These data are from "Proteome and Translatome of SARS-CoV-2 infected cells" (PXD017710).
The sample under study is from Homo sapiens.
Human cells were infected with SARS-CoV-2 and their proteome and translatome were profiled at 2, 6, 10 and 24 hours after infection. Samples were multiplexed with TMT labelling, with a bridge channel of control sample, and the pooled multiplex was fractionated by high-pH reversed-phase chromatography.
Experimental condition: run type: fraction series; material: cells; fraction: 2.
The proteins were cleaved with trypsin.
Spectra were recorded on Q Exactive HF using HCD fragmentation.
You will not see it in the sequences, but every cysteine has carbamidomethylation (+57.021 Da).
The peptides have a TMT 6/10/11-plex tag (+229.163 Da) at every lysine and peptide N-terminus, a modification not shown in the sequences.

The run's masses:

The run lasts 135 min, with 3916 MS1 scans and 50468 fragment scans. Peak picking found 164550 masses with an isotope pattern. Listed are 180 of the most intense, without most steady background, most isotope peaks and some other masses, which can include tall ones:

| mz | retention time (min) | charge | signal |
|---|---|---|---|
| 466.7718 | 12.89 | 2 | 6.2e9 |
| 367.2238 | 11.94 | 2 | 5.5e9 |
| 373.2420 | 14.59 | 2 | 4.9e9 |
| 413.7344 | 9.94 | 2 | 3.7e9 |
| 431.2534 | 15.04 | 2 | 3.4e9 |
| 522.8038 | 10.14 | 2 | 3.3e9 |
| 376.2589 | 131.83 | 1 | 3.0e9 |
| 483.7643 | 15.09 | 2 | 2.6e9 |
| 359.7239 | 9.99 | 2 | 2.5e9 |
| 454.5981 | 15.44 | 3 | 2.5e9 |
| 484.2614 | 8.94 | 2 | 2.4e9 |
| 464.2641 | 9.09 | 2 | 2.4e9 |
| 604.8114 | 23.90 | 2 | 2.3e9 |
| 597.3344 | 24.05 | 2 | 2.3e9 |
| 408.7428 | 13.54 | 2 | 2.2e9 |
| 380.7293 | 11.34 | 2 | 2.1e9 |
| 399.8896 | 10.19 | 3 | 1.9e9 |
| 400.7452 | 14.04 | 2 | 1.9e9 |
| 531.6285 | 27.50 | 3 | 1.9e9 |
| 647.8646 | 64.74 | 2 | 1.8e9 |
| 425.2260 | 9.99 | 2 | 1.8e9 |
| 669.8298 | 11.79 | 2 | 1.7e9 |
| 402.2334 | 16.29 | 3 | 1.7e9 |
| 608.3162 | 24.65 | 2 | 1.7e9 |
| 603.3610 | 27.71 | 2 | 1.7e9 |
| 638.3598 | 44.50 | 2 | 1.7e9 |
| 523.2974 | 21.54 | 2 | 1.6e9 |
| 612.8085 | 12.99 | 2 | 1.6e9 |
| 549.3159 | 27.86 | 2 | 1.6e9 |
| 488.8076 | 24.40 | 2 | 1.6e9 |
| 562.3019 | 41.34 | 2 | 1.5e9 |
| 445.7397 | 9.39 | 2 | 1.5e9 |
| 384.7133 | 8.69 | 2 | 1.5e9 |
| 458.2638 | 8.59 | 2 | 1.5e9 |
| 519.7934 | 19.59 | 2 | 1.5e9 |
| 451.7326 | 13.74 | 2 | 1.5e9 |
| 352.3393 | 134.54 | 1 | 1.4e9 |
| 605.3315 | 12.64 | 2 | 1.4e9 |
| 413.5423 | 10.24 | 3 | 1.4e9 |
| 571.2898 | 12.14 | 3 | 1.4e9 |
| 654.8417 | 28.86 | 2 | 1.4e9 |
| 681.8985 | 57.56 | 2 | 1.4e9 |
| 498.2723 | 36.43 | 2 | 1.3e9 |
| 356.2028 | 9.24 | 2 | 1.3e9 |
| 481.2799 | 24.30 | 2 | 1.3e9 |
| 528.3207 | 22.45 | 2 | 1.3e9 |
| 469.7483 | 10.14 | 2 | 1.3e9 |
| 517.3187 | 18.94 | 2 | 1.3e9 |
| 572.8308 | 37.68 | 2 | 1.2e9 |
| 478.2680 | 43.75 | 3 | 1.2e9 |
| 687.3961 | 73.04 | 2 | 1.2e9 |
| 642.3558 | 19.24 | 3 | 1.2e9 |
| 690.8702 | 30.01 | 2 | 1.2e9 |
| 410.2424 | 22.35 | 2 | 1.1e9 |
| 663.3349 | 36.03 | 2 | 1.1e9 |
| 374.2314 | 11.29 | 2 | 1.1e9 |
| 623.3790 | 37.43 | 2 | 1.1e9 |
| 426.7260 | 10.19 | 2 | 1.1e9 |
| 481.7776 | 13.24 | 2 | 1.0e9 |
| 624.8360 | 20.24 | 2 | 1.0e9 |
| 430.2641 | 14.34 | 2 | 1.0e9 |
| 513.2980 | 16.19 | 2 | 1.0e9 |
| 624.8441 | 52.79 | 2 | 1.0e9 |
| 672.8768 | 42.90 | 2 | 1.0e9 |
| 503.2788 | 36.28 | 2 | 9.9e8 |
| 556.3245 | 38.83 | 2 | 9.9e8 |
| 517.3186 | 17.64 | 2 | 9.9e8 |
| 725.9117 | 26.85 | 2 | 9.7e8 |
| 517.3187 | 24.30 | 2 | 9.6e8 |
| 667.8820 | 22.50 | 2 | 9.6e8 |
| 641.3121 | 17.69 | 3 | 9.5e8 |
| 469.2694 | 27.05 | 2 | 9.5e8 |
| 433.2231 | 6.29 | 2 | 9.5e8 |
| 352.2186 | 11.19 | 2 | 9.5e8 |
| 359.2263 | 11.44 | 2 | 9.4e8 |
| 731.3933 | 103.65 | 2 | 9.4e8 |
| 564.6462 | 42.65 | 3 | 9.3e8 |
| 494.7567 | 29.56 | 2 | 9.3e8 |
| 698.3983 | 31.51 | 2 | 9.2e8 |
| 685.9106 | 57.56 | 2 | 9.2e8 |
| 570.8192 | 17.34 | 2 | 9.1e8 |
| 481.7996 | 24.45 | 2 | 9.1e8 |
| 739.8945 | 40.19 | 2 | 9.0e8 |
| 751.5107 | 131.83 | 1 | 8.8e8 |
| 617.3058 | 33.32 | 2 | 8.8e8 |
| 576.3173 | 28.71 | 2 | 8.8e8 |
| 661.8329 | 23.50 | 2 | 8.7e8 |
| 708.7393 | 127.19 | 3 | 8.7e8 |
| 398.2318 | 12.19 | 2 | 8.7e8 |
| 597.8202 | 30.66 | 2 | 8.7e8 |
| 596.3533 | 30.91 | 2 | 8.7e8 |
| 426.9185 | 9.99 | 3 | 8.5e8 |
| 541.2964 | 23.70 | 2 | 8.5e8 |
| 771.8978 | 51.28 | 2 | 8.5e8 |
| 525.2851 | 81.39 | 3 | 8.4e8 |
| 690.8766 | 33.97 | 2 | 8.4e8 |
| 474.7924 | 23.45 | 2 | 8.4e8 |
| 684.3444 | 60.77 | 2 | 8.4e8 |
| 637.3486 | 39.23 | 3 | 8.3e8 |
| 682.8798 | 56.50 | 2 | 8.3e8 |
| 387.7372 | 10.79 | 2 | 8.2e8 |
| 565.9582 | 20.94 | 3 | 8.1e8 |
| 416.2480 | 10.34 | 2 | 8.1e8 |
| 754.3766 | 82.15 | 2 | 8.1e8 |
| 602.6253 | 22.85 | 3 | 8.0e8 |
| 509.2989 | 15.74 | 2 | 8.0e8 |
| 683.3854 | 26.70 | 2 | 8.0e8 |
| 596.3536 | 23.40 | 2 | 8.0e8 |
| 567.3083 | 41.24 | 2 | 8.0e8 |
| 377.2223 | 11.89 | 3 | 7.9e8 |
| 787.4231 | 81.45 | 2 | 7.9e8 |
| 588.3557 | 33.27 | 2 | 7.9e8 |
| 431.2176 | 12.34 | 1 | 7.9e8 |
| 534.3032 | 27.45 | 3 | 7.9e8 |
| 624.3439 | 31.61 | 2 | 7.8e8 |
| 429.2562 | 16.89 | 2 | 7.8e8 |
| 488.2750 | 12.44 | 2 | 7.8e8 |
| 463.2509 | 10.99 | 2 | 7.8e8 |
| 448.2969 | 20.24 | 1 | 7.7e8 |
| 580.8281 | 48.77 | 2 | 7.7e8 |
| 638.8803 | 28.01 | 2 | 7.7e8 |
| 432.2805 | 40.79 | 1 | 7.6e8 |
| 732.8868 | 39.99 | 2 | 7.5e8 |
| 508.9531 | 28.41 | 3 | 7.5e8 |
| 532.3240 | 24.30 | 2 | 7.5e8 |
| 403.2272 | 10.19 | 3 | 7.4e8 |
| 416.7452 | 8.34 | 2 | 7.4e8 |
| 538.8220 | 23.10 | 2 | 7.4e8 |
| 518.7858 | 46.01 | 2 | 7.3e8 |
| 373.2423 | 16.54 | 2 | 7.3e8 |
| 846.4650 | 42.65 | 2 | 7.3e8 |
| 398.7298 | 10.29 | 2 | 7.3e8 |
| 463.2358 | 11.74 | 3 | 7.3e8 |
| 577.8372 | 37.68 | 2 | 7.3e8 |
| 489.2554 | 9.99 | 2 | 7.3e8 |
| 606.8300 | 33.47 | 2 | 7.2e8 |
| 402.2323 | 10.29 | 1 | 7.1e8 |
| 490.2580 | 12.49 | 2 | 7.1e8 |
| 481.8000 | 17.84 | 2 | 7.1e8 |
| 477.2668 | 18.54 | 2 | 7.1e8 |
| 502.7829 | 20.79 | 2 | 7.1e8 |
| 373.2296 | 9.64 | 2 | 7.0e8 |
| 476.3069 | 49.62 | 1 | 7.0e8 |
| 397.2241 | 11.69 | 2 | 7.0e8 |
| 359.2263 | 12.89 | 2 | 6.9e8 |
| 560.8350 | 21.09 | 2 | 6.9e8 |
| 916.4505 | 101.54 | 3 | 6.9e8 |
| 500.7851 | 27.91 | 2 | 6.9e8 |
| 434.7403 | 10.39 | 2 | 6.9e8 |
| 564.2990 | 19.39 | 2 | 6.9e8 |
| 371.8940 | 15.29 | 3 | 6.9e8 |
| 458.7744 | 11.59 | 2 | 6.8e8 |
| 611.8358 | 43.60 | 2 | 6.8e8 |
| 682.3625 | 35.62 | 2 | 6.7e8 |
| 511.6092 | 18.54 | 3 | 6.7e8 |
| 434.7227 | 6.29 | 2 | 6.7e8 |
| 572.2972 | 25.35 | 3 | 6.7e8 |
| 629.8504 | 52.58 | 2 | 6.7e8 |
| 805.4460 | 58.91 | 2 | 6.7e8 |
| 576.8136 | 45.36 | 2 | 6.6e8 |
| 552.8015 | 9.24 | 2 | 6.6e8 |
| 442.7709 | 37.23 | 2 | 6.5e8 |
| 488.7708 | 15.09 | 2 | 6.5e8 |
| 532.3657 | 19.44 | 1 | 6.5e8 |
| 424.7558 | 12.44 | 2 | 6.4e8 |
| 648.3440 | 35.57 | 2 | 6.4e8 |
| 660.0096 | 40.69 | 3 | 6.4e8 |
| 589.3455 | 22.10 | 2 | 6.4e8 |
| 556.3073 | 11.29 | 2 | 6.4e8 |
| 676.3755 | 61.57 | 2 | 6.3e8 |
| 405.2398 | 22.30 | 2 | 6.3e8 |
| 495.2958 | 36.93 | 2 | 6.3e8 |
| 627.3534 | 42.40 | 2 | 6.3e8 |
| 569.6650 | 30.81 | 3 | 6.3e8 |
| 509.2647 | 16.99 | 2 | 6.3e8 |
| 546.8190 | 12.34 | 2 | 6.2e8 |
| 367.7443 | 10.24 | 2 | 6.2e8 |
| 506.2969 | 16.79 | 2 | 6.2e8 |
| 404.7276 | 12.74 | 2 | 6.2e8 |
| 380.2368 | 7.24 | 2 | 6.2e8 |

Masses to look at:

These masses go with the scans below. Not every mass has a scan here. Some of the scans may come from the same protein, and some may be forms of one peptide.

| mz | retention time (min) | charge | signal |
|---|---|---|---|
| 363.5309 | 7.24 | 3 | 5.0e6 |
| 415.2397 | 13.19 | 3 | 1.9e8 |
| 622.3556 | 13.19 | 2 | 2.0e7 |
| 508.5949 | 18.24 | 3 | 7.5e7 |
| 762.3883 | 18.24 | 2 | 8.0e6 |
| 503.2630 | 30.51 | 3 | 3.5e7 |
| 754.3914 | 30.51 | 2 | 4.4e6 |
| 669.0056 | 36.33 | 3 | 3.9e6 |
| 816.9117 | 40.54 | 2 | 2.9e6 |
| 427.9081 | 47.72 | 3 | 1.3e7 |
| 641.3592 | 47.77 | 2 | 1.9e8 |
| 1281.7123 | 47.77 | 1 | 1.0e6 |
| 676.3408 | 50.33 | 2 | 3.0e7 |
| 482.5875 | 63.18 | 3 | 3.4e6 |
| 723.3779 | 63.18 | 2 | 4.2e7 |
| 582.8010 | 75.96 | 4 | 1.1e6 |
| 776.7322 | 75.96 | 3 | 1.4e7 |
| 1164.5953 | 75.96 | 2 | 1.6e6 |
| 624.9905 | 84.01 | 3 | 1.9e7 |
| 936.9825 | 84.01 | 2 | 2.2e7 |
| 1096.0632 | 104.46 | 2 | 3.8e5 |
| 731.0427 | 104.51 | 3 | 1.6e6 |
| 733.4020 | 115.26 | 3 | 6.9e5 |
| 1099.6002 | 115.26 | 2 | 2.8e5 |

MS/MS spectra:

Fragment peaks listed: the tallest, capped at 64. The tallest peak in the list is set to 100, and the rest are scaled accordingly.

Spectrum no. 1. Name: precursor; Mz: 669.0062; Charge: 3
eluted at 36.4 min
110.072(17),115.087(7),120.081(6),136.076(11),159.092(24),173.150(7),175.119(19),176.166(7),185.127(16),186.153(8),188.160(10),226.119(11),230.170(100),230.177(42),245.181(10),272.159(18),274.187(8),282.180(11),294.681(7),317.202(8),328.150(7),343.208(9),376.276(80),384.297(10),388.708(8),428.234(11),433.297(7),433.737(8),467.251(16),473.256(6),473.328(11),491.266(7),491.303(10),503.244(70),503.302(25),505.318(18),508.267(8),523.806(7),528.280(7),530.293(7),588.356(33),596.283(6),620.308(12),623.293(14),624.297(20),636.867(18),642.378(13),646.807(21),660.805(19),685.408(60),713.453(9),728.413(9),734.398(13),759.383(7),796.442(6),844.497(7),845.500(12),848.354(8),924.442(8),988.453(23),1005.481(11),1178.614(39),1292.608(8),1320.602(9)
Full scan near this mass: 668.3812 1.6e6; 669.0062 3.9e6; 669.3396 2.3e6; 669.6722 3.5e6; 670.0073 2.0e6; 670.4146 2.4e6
Interpreted peaks:
ion	m/z
imm(W)	159.092
intact tag	230.170
y3 2+	294.681
b1	317.202
y4 2+	343.208
y1	376.276
b5 2+	388.708
b3-H2O	473.256
b3	491.266
y2	491.303
b7 2+	503.244
y3	588.356
b8 2+	596.283
b4	620.308
b9 2+	660.805
y4	685.408
b5-NH3	759.383
y5-H2O	796.442
b7-NH3	988.453
b7	1005.481
a9	1292.608
b9	1320.602
Possible peptides: {"SSSERNDWEPPDK": "99%"}
Source protein: Sorbin and SH3 domain-containing protein 1 (SORBS1, Q9BX66)

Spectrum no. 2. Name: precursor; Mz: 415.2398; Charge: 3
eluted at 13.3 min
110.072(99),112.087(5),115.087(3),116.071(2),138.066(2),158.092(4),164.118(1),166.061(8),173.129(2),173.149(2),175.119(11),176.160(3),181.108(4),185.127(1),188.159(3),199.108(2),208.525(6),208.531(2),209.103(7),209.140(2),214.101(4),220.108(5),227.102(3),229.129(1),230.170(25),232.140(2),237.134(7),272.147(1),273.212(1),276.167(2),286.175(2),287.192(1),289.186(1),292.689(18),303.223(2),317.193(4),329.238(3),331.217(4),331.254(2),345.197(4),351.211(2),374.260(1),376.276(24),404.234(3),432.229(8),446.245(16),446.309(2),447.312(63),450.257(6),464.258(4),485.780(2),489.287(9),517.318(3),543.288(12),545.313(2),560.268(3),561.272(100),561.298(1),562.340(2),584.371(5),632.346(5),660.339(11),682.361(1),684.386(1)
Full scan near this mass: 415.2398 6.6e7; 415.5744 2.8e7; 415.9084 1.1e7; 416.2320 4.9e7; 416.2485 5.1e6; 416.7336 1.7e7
Interpreted peaks:
ion	m/z
imm(H)	110.072
internal HA-CO	181.108
internal HA	209.103
internal VH-CO	209.140
intact tag	230.170
internal VH	237.134
y3 2+	292.689
a1	303.223
b1	331.217
y1	376.276
b2	446.245
y2	447.312
b3	561.272
y3	584.371
a4	632.346
b4	660.339
Possible peptides: {"TDDVHAK": "90%"}
Source protein: ATP-dependent RNA helicase DDX1 (DDX1, Q92499)

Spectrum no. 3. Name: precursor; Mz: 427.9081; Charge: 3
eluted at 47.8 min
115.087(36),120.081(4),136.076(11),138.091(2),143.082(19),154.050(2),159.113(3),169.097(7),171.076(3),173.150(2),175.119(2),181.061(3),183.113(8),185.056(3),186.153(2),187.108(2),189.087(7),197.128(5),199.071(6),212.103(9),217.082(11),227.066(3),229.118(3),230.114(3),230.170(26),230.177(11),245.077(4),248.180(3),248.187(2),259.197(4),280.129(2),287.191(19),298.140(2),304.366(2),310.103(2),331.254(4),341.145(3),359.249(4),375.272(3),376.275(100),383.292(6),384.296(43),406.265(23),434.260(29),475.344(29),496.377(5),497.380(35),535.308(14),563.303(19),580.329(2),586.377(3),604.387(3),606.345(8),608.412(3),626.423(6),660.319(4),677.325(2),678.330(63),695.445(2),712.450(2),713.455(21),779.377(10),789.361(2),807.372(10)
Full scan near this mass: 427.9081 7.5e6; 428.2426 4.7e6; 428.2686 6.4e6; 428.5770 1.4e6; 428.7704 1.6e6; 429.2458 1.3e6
Interpreted peaks:
ion	m/z
imm(F)	120.081
internal ED-CO	217.082
internal ED-H2O	227.066
internal EV	229.118
intact tag	230.170
internal ED	245.077
a1	259.197
b1	287.191
y1-NH3	359.249
y1	376.275
a2	406.265
b2	434.260
y2	475.344
a3	535.308
b3	563.303
y3-H2O	586.377
y3	604.387
b4-H2O	660.319
b4	678.330
a5	779.377
b5-H2O	789.361
b5	807.372
Possible peptides: {"GFEDEVK": "99%"}
Source protein: eIF5-mimic protein 2 (BZW1, Q7L1Q6)

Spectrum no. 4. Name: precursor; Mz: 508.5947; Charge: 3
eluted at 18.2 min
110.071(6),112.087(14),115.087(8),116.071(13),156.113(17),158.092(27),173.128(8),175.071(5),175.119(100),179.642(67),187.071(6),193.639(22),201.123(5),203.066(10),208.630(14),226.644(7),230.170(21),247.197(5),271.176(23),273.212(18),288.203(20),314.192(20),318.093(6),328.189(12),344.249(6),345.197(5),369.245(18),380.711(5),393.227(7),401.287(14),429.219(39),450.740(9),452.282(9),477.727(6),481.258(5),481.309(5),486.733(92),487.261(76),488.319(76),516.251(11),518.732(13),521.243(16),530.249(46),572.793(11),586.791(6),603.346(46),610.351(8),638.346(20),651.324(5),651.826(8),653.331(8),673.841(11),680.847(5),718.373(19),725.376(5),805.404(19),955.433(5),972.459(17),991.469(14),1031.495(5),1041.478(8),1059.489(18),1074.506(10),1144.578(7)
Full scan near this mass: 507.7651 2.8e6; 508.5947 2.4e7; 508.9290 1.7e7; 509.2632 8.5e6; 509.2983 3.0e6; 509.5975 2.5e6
Interpreted peaks:
ion	m/z
imm(R-NH3)	112.087
y1-NH3	158.092
y1	175.119
b1 2+	193.639
intact tag	230.170
y2-NH3	271.176
y2	288.203
internal SDD	318.093
y3	401.287
prec-CH4SO 3+	487.261
y4	488.319
b7 2+	518.732
y5	603.346
y6	718.373
y7	805.404
b7-CH4SO	972.459
y9	991.469
b8-CH4SO	1059.489
y10-CH4SO	1074.506
Possible peptides: {"RM[Oxidation]GESDDSILR": "99%"}
Source protein: Small ribosomal subunit protein eS21 (RPS21, P63220)

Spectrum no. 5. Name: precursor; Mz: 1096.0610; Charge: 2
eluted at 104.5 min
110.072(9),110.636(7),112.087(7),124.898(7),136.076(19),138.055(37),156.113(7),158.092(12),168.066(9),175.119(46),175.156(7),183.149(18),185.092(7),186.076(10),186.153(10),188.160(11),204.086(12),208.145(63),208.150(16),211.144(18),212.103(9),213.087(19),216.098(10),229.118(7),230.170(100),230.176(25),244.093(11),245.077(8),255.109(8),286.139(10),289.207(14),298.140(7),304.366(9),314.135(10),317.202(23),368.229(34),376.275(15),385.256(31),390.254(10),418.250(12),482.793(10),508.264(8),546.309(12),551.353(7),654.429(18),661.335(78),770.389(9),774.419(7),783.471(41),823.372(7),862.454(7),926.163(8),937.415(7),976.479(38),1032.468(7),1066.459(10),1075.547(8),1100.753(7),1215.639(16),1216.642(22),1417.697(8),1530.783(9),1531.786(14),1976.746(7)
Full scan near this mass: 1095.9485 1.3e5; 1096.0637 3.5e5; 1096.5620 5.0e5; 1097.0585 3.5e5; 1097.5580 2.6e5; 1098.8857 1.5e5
Interpreted peaks:
ion	m/z
imm(R-NH3)	112.087
y1-NH3	158.092
y1	175.119
intact tag	230.170
internal EVG	286.139
a1	289.207
b1	317.202
y3-NH3	368.229
y3	385.256
a2	390.254
b2	418.250
b3	546.309
y6	654.429
b4	661.335
b5	774.419
y7	783.471
b7	976.479
b8	1075.547
y11	1215.639
y11 iso1	1216.642
y13	1417.697
y14	1530.783
y14 iso1	1531.786
Possible peptides: {"STQDLSDVSMDEVGIPLR": "99%"}
Source protein: Sorbin and SH3 domain-containing protein 1 (SORBS1, Q9BX66)

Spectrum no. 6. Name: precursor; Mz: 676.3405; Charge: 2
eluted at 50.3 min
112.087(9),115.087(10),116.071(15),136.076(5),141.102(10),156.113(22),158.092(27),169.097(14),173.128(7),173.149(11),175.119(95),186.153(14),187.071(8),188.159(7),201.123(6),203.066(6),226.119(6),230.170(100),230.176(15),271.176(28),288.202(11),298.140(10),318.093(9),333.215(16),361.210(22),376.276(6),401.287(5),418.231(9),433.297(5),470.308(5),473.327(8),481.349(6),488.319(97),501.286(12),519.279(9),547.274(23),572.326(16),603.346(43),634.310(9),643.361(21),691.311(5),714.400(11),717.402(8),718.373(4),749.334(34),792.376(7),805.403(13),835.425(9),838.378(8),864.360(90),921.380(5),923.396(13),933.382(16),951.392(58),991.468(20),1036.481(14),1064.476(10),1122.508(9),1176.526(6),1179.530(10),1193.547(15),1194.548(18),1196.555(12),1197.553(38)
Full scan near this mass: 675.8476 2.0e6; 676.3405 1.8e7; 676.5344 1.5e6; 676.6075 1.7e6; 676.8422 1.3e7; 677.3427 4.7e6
Compared with scan 4, the neutral mass is about 172.10 Da lighter. The peaks in common include that scan's y1, y2, y3, y4, y5, y6, y7 and y9.
Interpreted peaks:
ion	m/z
imm(R-NH3)	112.087
y1-NH3	158.092
internal SI-CO	173.128
y1	175.119
internal GE	187.071
internal SI	201.123
internal SD	203.066
intact tag	230.170
y2-NH3	271.176
y2	288.202
internal SDD	318.093
a1	333.215
b1	361.210
y3	401.287
b2	418.231
y4-H2O	470.308
y4	488.319
a3	519.279
b3	547.274
y5	603.346
b4	634.310
y6	718.373
b5	749.334
y7	805.403
b6	864.360
a7	923.396
b7-H2O	933.382
b7	951.392
y9	991.468
a8	1036.481
b8	1064.476
Possible peptides: {"MGESDDSILR": "99%"}
Source protein: Small ribosomal subunit protein eS21 (RPS21, P63220)

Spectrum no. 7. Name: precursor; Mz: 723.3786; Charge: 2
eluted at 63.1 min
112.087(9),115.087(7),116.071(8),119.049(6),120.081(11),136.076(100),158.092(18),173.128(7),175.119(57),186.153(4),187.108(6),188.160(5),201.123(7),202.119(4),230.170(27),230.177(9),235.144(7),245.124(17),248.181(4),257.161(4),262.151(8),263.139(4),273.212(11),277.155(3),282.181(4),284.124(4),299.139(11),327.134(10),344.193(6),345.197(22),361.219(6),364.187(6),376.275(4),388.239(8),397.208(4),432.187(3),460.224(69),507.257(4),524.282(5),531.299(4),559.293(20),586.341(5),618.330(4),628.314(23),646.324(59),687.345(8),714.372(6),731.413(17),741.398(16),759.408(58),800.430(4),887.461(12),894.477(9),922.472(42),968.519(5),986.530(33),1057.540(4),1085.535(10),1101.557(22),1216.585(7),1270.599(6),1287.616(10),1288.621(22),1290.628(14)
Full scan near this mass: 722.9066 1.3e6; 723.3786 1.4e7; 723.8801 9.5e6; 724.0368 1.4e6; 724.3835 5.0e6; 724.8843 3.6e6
Interpreted peaks:
ion	m/z
imm(R-NH3)	112.087
imm(Y)	136.076
y1-NH3	158.092
internal SI-CO	173.128
y1	175.119
internal VS	187.108
internal SI	201.123
intact tag	230.170
internal YV-CO	235.144
y2-NH3	245.124
y2	262.151
internal YV	263.139
internal IY	277.155
internal YY-CO	299.139
internal YY	327.134
y3-NH3	344.193
b1	345.197
y3	361.219
internal SIY	364.187
b2	460.224
y4-NH3	507.257
y4	524.282
a3	531.299
b3	559.293
a4	618.330
b4-H2O	628.314
b4	646.324
y5	687.345
prec-H2O 2+	714.372
a5	731.413
b5-H2O	741.398
b5	759.408
y6	800.430
y7	887.461
a6	894.477
b6	922.472
y8-H2O	968.519
y8	986.530
a7	1057.540
b7	1085.535
y9	1101.557
Possible peptides: {"DDVSIYYVSR": "99%"}
Source protein: Long-chain fatty acid transport protein 2 (SLC27A2, O14975)

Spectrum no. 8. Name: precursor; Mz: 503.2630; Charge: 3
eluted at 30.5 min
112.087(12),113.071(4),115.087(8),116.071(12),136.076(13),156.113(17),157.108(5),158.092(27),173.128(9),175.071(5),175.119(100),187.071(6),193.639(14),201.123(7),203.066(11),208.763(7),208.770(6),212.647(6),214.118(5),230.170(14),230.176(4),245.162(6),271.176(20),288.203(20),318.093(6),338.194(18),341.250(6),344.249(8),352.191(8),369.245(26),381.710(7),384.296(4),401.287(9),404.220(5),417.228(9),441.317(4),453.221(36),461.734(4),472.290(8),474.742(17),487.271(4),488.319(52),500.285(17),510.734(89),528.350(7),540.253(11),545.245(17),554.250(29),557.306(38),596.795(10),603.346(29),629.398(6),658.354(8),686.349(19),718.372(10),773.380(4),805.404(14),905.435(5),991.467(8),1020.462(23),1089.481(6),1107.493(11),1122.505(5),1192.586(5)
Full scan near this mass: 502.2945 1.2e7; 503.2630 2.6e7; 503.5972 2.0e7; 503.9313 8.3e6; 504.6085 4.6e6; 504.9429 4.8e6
Relative to scan 4, the neutral mass is about 16.00 Da lighter. The peaks in common include that scan's y1, y2, y3, y4, y5, y6, y7 and y9. Shifted by that mass, divided by the ion's charge: scan 4's b7 2+ to 510.734.
Interpreted peaks:
ion	m/z
imm(R-NH3)	112.087
y1-H2O	157.108
y1-NH3	158.092
internal SI-CO	173.128
internal SD-CO	175.071
y1	175.119
internal GE	187.071
b1 2+	193.639
internal SI	201.123
internal SD	203.066
intact tag	230.170
y2-NH3	271.176
y2	288.203
internal SDD	318.093
b4 2+	352.191
y3	401.287
b6 2+	453.221
y4	488.319
b2-NH3	500.285
b7 2+	510.734
b8-H2O 2+	545.245
b8 2+	554.250
b3-NH3	557.306
y5	603.346
b4-NH3	686.349
y6	718.372
b5-NH3	773.380
y7	805.404
b6	905.435
y9	991.467
b7	1020.462
b8-H2O	1089.481
b8	1107.493
y10	1122.505
Possible peptides: {"RMGESDDSILR": "99%"}
Source protein: Small ribosomal subunit protein eS21 (RPS21, P63220)

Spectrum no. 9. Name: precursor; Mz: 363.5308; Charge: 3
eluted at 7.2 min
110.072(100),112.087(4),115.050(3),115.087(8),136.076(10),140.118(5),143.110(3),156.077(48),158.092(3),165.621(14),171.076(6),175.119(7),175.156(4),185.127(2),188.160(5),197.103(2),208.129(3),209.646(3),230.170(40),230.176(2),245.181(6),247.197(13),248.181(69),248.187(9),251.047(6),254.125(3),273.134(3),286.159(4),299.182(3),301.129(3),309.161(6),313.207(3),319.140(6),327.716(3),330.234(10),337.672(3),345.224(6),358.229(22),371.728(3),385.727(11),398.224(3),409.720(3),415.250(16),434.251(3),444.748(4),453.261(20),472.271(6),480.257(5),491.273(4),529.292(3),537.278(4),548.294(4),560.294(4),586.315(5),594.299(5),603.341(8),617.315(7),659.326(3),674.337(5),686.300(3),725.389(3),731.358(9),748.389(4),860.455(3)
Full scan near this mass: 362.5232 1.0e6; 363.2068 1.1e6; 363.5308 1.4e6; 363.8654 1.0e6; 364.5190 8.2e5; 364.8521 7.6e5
Interpreted peaks:
ion	m/z
imm(R-NH3)	112.087
y1-NH3	158.092
y1	175.119
intact tag	230.170
y7 2+	309.161
a2	330.234
y8 2+	337.672
b2	358.229
b3	415.250
b4	472.271
b5	529.292
y6	560.294
b6	586.315
y7	617.315
y8	674.337
y9	731.358
Possible peptides: {"GAGGGGGR[Deamidated]GGR": "70%", "anything else": "30%"}
Source protein: Histone-lysine N-methyltransferase 2B (KMT2B, Q9UMN6), if the peptide is right

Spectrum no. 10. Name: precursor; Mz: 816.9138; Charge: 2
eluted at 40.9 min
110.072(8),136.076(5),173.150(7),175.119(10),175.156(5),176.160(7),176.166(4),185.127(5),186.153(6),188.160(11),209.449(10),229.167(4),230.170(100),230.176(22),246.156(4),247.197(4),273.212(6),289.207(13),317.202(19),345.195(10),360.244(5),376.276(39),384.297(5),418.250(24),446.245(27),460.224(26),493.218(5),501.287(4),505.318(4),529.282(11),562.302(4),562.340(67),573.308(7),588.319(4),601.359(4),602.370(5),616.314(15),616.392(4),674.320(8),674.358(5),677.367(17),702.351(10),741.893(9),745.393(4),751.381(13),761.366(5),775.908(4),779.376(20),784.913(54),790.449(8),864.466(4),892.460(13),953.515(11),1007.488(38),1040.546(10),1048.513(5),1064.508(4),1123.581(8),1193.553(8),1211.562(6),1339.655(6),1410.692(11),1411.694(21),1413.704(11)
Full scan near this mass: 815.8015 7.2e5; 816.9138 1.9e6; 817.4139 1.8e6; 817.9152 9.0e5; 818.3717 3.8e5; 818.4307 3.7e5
Interpreted peaks:
ion	m/z
imm(Y)	136.076
intact tag	230.170
a1	289.207
b1	317.202
y1	376.276
a2	418.250
b2	446.245
y2	505.318
b3-CH4SO	529.282
y3	562.340
b4-CH4SO	616.314
y4	677.367
b5-CH4SO	779.376
prec-CH4SO 2+	784.913
y5	790.449
b6-CH4SO	892.460
y6	953.515
b7-CH4SO	1007.488
y7	1040.546
b8-CH4SO	1064.508
y8-CH4SO	1123.581
b9-CH4SO	1193.553
Possible peptides: {"SEM[Oxidation]SYIDGEK": "99%"}
Source protein: Sorbin and SH3 domain-containing protein 1 (SORBS1, Q9BX66)

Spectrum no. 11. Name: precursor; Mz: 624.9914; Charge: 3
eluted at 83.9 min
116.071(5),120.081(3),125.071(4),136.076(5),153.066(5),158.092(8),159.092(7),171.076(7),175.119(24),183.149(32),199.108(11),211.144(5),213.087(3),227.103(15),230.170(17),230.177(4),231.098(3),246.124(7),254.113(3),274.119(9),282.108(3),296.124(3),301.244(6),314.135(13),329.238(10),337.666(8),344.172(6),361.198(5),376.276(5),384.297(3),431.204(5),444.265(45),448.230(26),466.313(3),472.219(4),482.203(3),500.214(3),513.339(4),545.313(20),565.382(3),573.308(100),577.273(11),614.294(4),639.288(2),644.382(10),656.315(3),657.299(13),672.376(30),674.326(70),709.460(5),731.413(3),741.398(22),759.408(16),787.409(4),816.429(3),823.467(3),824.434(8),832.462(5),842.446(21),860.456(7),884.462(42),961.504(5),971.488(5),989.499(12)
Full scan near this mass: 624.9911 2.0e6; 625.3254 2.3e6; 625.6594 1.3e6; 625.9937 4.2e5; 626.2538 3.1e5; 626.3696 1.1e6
Interpreted peaks:
ion	m/z
y1-NH3	158.092
imm(W)	159.092
y1	175.119
internal PI-CO	183.149
internal EP-CO	199.108
internal PI	211.144
internal TE-H2O	213.087
internal EP	227.103
intact tag	230.170
internal TE	231.098
internal SW-CO	246.124
internal SW	274.119
internal PES-H2O	296.124
a1	301.244
internal PES	314.135
b1	329.238
y5 2+	337.666
y2-NH3	344.172
y2	361.198
y3-NH3	431.204
b2	444.265
y3	448.230
internal PESW	500.214
a3	545.313
b3	573.308
y4	577.273
a4	644.382
y5-H2O	656.315
y5-NH3	657.299
b4	672.376
y5	674.326
a5	731.413
b5-H2O	741.398
b5	759.408
y6	787.409
a6	832.462
b6-H2O	842.446
b6	860.456
y7	884.462
a7	961.504
b7-H2O	971.488
b7	989.499
Possible peptides: {"VDEVSTEPIPESWR": "99%"}
Source protein: Long-chain fatty acid transport protein 2 (SLC27A2, O14975)

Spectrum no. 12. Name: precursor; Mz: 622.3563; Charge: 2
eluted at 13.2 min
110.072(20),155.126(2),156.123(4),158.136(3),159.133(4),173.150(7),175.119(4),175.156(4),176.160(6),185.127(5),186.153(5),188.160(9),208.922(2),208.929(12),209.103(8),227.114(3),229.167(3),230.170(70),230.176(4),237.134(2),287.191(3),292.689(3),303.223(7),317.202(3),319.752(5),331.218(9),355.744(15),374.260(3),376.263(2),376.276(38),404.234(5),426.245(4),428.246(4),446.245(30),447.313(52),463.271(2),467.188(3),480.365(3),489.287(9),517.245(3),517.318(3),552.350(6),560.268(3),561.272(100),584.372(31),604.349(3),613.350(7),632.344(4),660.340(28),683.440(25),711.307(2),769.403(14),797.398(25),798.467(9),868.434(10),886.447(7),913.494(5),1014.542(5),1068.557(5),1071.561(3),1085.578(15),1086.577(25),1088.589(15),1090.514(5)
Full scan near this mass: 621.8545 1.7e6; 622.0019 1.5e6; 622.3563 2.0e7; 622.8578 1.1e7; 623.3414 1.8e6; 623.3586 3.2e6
Same neutral mass as scan 2, at another charge and at about the same time. Shared peaks include scan 2's b1, b2, b3, b4, y1, y2 and y3.
Interpreted peaks:
ion	m/z
imm(H)	110.072
internal HA	209.103
intact tag	230.170
internal VH	237.134
a1	303.223
b1	331.218
y1	376.276
b2	446.245
y2	447.313
internal DDVH	467.188
b3	561.272
y3	584.372
prec-H2O 2+	613.350
a4	632.344
b4	660.340
y4	683.440
a5	769.403
b5	797.398
y5	798.467
b6	868.434
y6	913.494
Possible peptides: {"TDDVHAK": "99%"}
Source protein: ATP-dependent RNA helicase DDX1 (DDX1, Q92499)

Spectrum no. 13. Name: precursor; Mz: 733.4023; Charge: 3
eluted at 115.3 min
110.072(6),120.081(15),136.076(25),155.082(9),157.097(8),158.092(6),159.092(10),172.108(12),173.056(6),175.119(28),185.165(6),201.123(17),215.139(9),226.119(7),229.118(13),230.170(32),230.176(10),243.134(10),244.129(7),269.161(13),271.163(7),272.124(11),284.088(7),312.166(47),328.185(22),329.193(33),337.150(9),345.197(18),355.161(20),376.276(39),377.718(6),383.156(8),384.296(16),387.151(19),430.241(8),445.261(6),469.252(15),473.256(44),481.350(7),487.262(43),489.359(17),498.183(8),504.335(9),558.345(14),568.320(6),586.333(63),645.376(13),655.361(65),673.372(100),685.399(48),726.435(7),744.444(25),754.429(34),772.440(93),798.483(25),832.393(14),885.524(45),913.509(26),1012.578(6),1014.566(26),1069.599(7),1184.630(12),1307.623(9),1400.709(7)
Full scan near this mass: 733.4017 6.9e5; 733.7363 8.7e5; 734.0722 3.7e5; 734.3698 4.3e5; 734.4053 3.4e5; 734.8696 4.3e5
Interpreted peaks:
ion	m/z
internal PG	155.082
internal GV	157.097
y1-NH3	158.092
internal N[Deamidated]G	173.056
y1	175.119
internal LS	201.123
internal LE-CO	215.139
internal DI	229.118
intact tag	230.170
internal LE	243.134
internal N[Deamidated]GV	272.124
y3-NH3	312.166
internal VDI	328.185
y3	329.193
b1	345.197
internal N[Deamidated]GVD	387.151
y4	430.241
a2	445.261
y5-H2O	469.252
b2	473.256
y5	487.262
a3	558.345
b3	586.333
a4	645.376
b4-H2O	655.361
b4	673.372
y7	685.399
a5	744.444
b5-H2O	754.429
b5	772.440
y8	798.483
b6	885.524
y9	913.509
y10	1012.578
b7	1014.566
y11	1069.599
y12	1184.630
b11	1400.709
Possible peptides: {"DQLSVLEN[Deamidated]GVDIVVGTPGR": "99%"}
Source protein: ATP-dependent RNA helicase DDX1 (DDX1, Q92499)

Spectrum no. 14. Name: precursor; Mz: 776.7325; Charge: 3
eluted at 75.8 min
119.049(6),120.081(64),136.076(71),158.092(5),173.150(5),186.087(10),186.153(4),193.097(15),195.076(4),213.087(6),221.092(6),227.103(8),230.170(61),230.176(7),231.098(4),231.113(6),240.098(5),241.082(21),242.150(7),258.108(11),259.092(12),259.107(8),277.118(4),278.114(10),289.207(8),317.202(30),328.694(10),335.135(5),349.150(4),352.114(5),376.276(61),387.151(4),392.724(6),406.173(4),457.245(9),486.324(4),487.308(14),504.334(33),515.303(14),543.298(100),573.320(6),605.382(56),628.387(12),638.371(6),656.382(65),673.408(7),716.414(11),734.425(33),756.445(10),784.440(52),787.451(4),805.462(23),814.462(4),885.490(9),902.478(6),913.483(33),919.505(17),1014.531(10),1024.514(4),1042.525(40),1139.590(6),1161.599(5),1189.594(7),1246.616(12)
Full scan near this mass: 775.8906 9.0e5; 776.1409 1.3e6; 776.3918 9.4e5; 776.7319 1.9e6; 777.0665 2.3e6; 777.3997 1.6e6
Interpreted peaks:
ion	m/z
imm(F)	120.081
imm(Y)	136.076
internal NA-CO	158.092
internal NA	186.087
internal GY-CO	193.097
internal ET-H2O	213.087
internal GY	221.092
internal PE	227.103
intact tag	230.170
internal ET	231.098
internal QE-H2O	240.098
internal EE-H2O	241.082
internal LQ	242.150
internal QE	258.108
internal EE	259.092
internal EF-H2O	259.107
internal EF	277.118
internal YN	278.114
a1	289.207
b1	317.202
internal GYN	335.135
internal YNA	349.150
y1	376.276
internal QEE	387.151
internal GYNA	406.173
y2-H2O	486.324
y2-NH3	487.308
y2	504.334
a3	515.303
b3	543.298
y3	605.382
a4	628.387
b4-H2O	638.371
b4	656.382
y4-H2O	716.414
y4	734.425
a5	756.445
b5	784.440
y5-H2O	787.451
y5	805.462
a6	885.490
y6-NH3	902.478
b6	913.483
y6	919.505
a7	1014.531
b7-H2O	1024.514
b7	1042.525
y8	1139.590
a8	1161.599
b8	1189.594
b9	1246.616
Possible peptides: {"SPELQEEFGYNAETQK": "99%"}
Source protein: Arfaptin-2 (ARFIP2, P53365)

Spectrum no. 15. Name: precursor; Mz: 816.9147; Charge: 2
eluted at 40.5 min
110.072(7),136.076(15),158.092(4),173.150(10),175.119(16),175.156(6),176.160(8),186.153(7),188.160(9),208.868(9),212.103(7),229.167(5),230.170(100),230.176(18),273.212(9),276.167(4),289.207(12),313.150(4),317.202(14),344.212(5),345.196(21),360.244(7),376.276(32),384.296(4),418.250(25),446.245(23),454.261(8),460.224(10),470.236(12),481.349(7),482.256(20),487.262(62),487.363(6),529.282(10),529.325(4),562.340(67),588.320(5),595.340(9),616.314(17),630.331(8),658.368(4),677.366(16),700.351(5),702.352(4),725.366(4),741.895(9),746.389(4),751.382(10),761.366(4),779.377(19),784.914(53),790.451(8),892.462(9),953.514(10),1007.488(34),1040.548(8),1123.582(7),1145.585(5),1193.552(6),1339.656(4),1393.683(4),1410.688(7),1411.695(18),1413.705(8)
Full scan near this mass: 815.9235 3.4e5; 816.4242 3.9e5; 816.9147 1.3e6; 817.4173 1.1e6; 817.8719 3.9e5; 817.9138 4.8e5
Same precursor as scan 10 and at about the same time. The peaks in common include that scan's b1, b2, y1, y3, y4, y5, y6 and y7.
Interpreted peaks:
ion	m/z
imm(Y)	136.076
intact tag	230.170
a1	289.207
b1	317.202
y1	376.276
a2	418.250
b2	446.245
b3-CH4SO	529.282
y3	562.340
b4-CH4SO	616.314
y4	677.366
b5-CH4SO	779.377
prec-CH4SO 2+	784.914
y5	790.451
b6-CH4SO	892.462
y6	953.514
b7-CH4SO	1007.488
y7	1040.548
y8-CH4SO	1123.582
b9-CH4SO	1193.552
Possible peptides: {"SEM[Oxidation]SYIDGEK": "99%"}
Source protein: Sorbin and SH3 domain-containing protein 1 (SORBS1, Q9BX66)

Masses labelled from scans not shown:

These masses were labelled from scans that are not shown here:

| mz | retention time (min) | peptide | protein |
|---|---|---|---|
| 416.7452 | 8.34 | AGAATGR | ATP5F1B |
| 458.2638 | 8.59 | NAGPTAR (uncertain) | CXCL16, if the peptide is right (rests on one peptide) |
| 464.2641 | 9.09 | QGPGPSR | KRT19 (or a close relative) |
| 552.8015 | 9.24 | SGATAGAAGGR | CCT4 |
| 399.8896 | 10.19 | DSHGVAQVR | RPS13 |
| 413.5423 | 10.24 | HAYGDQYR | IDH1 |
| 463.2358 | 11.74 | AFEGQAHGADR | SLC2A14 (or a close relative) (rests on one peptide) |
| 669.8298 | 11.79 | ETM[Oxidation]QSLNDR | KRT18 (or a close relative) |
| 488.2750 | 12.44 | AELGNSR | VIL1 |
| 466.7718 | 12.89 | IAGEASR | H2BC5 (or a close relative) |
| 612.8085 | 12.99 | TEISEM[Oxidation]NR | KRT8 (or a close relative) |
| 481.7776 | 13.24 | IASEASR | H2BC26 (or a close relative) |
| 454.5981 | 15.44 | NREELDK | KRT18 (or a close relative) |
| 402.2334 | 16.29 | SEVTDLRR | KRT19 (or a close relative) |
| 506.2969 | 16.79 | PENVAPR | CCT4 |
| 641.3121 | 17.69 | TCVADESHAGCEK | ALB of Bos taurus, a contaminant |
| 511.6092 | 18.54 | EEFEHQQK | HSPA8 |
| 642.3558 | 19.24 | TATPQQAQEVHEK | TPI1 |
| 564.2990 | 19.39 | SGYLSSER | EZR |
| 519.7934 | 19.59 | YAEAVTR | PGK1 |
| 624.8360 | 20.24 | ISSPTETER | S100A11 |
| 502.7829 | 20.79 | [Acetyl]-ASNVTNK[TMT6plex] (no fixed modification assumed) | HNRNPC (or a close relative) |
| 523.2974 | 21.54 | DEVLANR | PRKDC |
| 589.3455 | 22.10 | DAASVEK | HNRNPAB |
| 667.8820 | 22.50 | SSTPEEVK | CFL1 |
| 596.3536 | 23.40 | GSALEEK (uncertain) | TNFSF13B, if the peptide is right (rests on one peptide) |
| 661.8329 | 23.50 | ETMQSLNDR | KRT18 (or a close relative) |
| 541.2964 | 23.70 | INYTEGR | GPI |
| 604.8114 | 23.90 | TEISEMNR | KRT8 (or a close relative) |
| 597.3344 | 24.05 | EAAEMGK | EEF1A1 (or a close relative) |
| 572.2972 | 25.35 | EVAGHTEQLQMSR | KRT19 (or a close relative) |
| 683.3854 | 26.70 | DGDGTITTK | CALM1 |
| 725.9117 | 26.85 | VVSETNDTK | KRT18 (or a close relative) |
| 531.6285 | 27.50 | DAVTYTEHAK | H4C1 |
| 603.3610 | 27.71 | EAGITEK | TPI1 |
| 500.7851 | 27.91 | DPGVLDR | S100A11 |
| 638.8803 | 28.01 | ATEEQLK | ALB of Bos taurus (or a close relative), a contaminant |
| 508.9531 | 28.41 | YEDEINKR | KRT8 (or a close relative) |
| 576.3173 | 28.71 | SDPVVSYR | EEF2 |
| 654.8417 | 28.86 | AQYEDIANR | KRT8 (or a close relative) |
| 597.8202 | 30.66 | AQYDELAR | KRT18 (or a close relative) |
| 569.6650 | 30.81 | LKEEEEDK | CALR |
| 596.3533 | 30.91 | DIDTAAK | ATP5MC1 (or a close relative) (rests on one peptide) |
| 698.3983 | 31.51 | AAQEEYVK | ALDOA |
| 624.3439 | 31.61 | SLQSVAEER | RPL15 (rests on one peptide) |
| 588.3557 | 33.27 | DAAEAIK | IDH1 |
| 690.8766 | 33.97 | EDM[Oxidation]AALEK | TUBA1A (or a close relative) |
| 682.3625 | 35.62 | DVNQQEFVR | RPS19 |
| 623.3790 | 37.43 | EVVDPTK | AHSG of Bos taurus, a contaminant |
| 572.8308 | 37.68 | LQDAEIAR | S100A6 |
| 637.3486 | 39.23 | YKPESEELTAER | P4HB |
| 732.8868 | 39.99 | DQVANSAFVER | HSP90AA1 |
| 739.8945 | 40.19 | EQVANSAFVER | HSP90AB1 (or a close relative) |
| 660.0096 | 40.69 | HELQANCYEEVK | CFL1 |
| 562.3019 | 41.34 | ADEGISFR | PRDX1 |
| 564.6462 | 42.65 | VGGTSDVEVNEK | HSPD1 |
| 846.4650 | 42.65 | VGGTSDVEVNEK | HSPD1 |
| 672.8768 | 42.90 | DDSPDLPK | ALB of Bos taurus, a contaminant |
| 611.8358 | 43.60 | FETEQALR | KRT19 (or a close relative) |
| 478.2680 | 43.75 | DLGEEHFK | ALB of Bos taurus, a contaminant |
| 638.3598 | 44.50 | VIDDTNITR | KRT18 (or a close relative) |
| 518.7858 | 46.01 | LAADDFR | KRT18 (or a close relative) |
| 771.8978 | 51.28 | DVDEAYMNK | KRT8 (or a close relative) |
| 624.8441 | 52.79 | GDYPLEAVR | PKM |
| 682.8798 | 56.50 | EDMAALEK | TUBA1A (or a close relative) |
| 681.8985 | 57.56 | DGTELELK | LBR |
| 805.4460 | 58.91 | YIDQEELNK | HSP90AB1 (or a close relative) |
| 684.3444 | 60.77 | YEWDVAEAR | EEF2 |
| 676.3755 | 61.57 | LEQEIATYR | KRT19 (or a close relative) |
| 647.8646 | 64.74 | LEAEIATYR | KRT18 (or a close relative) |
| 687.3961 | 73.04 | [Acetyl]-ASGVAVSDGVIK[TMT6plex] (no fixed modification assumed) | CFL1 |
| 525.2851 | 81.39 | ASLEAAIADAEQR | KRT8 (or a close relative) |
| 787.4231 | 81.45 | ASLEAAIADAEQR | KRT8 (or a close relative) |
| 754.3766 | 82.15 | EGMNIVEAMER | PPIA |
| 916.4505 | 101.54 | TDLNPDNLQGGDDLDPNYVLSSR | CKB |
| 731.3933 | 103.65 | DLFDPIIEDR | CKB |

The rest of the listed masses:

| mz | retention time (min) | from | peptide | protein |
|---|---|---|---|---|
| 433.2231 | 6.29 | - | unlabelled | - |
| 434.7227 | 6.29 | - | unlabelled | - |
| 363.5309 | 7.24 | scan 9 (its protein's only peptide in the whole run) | GAGGGGGR[Deamidated]GGR (uncertain) | KMT2B, if the peptide is right (rests on one peptide) |
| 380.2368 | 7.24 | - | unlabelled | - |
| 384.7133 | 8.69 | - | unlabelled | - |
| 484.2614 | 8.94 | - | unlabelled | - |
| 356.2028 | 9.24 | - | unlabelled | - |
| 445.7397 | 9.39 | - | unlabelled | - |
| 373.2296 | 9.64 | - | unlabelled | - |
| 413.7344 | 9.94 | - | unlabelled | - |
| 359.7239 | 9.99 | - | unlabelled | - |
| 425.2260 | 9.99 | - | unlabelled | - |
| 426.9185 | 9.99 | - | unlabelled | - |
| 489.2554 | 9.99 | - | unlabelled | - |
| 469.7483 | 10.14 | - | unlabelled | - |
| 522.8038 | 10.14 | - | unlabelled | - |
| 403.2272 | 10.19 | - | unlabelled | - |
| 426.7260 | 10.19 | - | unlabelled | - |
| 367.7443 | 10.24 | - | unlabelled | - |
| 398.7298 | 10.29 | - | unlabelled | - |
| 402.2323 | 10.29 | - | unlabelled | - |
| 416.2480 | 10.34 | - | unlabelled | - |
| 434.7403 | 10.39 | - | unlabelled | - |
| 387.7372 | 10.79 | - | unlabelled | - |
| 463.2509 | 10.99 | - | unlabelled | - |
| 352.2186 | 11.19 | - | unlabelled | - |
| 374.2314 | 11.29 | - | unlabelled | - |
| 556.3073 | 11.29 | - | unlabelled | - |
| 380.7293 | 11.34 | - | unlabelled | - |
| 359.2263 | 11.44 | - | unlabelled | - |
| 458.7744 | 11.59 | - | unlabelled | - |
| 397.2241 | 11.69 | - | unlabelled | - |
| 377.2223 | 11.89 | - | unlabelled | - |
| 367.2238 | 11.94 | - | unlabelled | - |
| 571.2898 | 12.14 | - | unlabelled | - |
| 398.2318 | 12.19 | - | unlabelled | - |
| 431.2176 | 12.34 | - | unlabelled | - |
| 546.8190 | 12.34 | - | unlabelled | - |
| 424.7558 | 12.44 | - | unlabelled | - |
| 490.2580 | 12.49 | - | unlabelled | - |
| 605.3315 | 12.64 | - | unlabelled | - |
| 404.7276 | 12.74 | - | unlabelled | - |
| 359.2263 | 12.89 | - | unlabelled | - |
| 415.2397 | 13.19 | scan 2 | TDDVHAK | DDX1 |
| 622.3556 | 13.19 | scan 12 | TDDVHAK | DDX1 |
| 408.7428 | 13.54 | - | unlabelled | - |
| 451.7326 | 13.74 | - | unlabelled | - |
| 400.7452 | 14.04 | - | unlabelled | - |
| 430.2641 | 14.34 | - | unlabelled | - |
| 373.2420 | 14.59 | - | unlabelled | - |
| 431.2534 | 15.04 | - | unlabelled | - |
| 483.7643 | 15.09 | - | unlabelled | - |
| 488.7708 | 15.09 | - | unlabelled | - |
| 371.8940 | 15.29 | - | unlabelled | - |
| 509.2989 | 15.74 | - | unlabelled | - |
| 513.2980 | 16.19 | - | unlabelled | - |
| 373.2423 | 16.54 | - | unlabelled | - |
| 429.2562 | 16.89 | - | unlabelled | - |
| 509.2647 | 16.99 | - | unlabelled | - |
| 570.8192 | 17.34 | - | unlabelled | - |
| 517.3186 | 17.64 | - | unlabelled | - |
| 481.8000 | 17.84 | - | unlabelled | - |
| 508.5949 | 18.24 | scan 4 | RM[Oxidation]GESDDSILR | RPS21 |
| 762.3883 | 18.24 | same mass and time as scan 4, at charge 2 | RM[Oxidation]GESDDSILR | RPS21 |
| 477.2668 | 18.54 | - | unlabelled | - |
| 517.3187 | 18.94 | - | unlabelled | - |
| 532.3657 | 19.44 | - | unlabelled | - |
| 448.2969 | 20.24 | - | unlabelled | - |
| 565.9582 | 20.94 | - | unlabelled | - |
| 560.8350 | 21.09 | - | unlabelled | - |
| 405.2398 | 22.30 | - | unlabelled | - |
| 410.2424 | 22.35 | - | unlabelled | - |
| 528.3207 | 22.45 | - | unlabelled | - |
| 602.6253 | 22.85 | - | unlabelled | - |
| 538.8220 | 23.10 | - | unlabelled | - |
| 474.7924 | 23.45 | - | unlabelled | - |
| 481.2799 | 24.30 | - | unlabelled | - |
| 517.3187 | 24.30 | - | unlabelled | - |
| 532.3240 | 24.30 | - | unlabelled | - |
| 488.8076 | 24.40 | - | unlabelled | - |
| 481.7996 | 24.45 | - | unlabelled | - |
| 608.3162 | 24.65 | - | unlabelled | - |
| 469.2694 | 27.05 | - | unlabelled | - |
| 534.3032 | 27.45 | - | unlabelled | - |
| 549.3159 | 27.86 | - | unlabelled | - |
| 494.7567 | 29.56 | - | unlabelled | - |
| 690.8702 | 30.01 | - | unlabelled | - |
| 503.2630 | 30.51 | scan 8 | RMGESDDSILR | RPS21 |
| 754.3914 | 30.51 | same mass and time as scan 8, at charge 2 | RMGESDDSILR | RPS21 |
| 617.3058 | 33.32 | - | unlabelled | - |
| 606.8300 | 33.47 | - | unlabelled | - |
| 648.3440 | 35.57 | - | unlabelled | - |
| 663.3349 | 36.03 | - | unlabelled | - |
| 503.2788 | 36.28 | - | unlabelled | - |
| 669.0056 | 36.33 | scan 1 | SSSERNDWEPPDK | SORBS1 |
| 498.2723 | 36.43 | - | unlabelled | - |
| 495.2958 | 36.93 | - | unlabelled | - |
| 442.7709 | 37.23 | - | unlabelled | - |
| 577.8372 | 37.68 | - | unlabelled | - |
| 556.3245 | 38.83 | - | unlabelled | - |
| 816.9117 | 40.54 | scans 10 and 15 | SEM[Oxidation]SYIDGEK | SORBS1 |
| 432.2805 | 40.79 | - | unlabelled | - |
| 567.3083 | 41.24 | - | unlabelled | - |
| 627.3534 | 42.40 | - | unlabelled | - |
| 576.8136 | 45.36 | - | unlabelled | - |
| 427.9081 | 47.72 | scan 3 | GFEDEVK | BZW1 |
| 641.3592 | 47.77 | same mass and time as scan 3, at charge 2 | GFEDEVK | BZW1 |
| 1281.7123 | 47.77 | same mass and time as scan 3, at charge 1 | GFEDEVK | BZW1 |
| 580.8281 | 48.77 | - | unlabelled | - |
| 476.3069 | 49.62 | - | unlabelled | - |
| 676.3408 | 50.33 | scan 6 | MGESDDSILR | RPS21 |
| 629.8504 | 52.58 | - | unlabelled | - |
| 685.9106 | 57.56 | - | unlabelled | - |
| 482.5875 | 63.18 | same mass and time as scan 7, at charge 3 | DDVSIYYVSR | SLC27A2 |
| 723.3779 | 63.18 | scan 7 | DDVSIYYVSR | SLC27A2 |
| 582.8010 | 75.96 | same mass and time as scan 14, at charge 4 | SPELQEEFGYNAETQK | ARFIP2 |
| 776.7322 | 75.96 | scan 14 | SPELQEEFGYNAETQK | ARFIP2 |
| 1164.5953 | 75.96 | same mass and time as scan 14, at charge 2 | SPELQEEFGYNAETQK | ARFIP2 |
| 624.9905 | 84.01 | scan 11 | VDEVSTEPIPESWR | SLC27A2 |
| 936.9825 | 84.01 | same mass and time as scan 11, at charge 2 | VDEVSTEPIPESWR | SLC27A2 |
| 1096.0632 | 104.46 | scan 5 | STQDLSDVSMDEVGIPLR | SORBS1 |
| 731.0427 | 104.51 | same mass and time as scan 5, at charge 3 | STQDLSDVSMDEVGIPLR | SORBS1 |
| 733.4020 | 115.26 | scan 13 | DQLSVLEN[Deamidated]GVDIVVGTPGR | DDX1 |
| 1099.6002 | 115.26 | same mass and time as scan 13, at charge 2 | DQLSVLEN[Deamidated]GVDIVVGTPGR | DDX1 |
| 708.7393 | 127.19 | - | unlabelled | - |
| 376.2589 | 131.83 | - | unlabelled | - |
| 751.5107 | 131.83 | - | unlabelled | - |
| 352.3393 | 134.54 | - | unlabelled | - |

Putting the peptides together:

- Scans 1, 5, 10 and 15: 3 peptides of Sorbin and SH3 domain-containing protein 1 (SORBS1, Q9BX66). These scans cover residues 369-386, 481-490 and 509-521 of its 1292 residues.
- Scans 2, 12 and 13: 2 peptides of ATP-dependent RNA helicase DDX1 (DDX1, Q92499). These scans cover residues 331-349 and 466-472 of its 740 residues.
- Scans 4, 6 and 8: 2 peptides of Small ribosomal subunit protein eS21 (RPS21, P63220). These scans cover residues 61-71 of its 83 residues.
- Scans 7 and 11: 2 peptides of Long-chain fatty acid transport protein 2 (SLC27A2, O14975). These scans cover residues 175-184 and 198-211 of its 620 residues.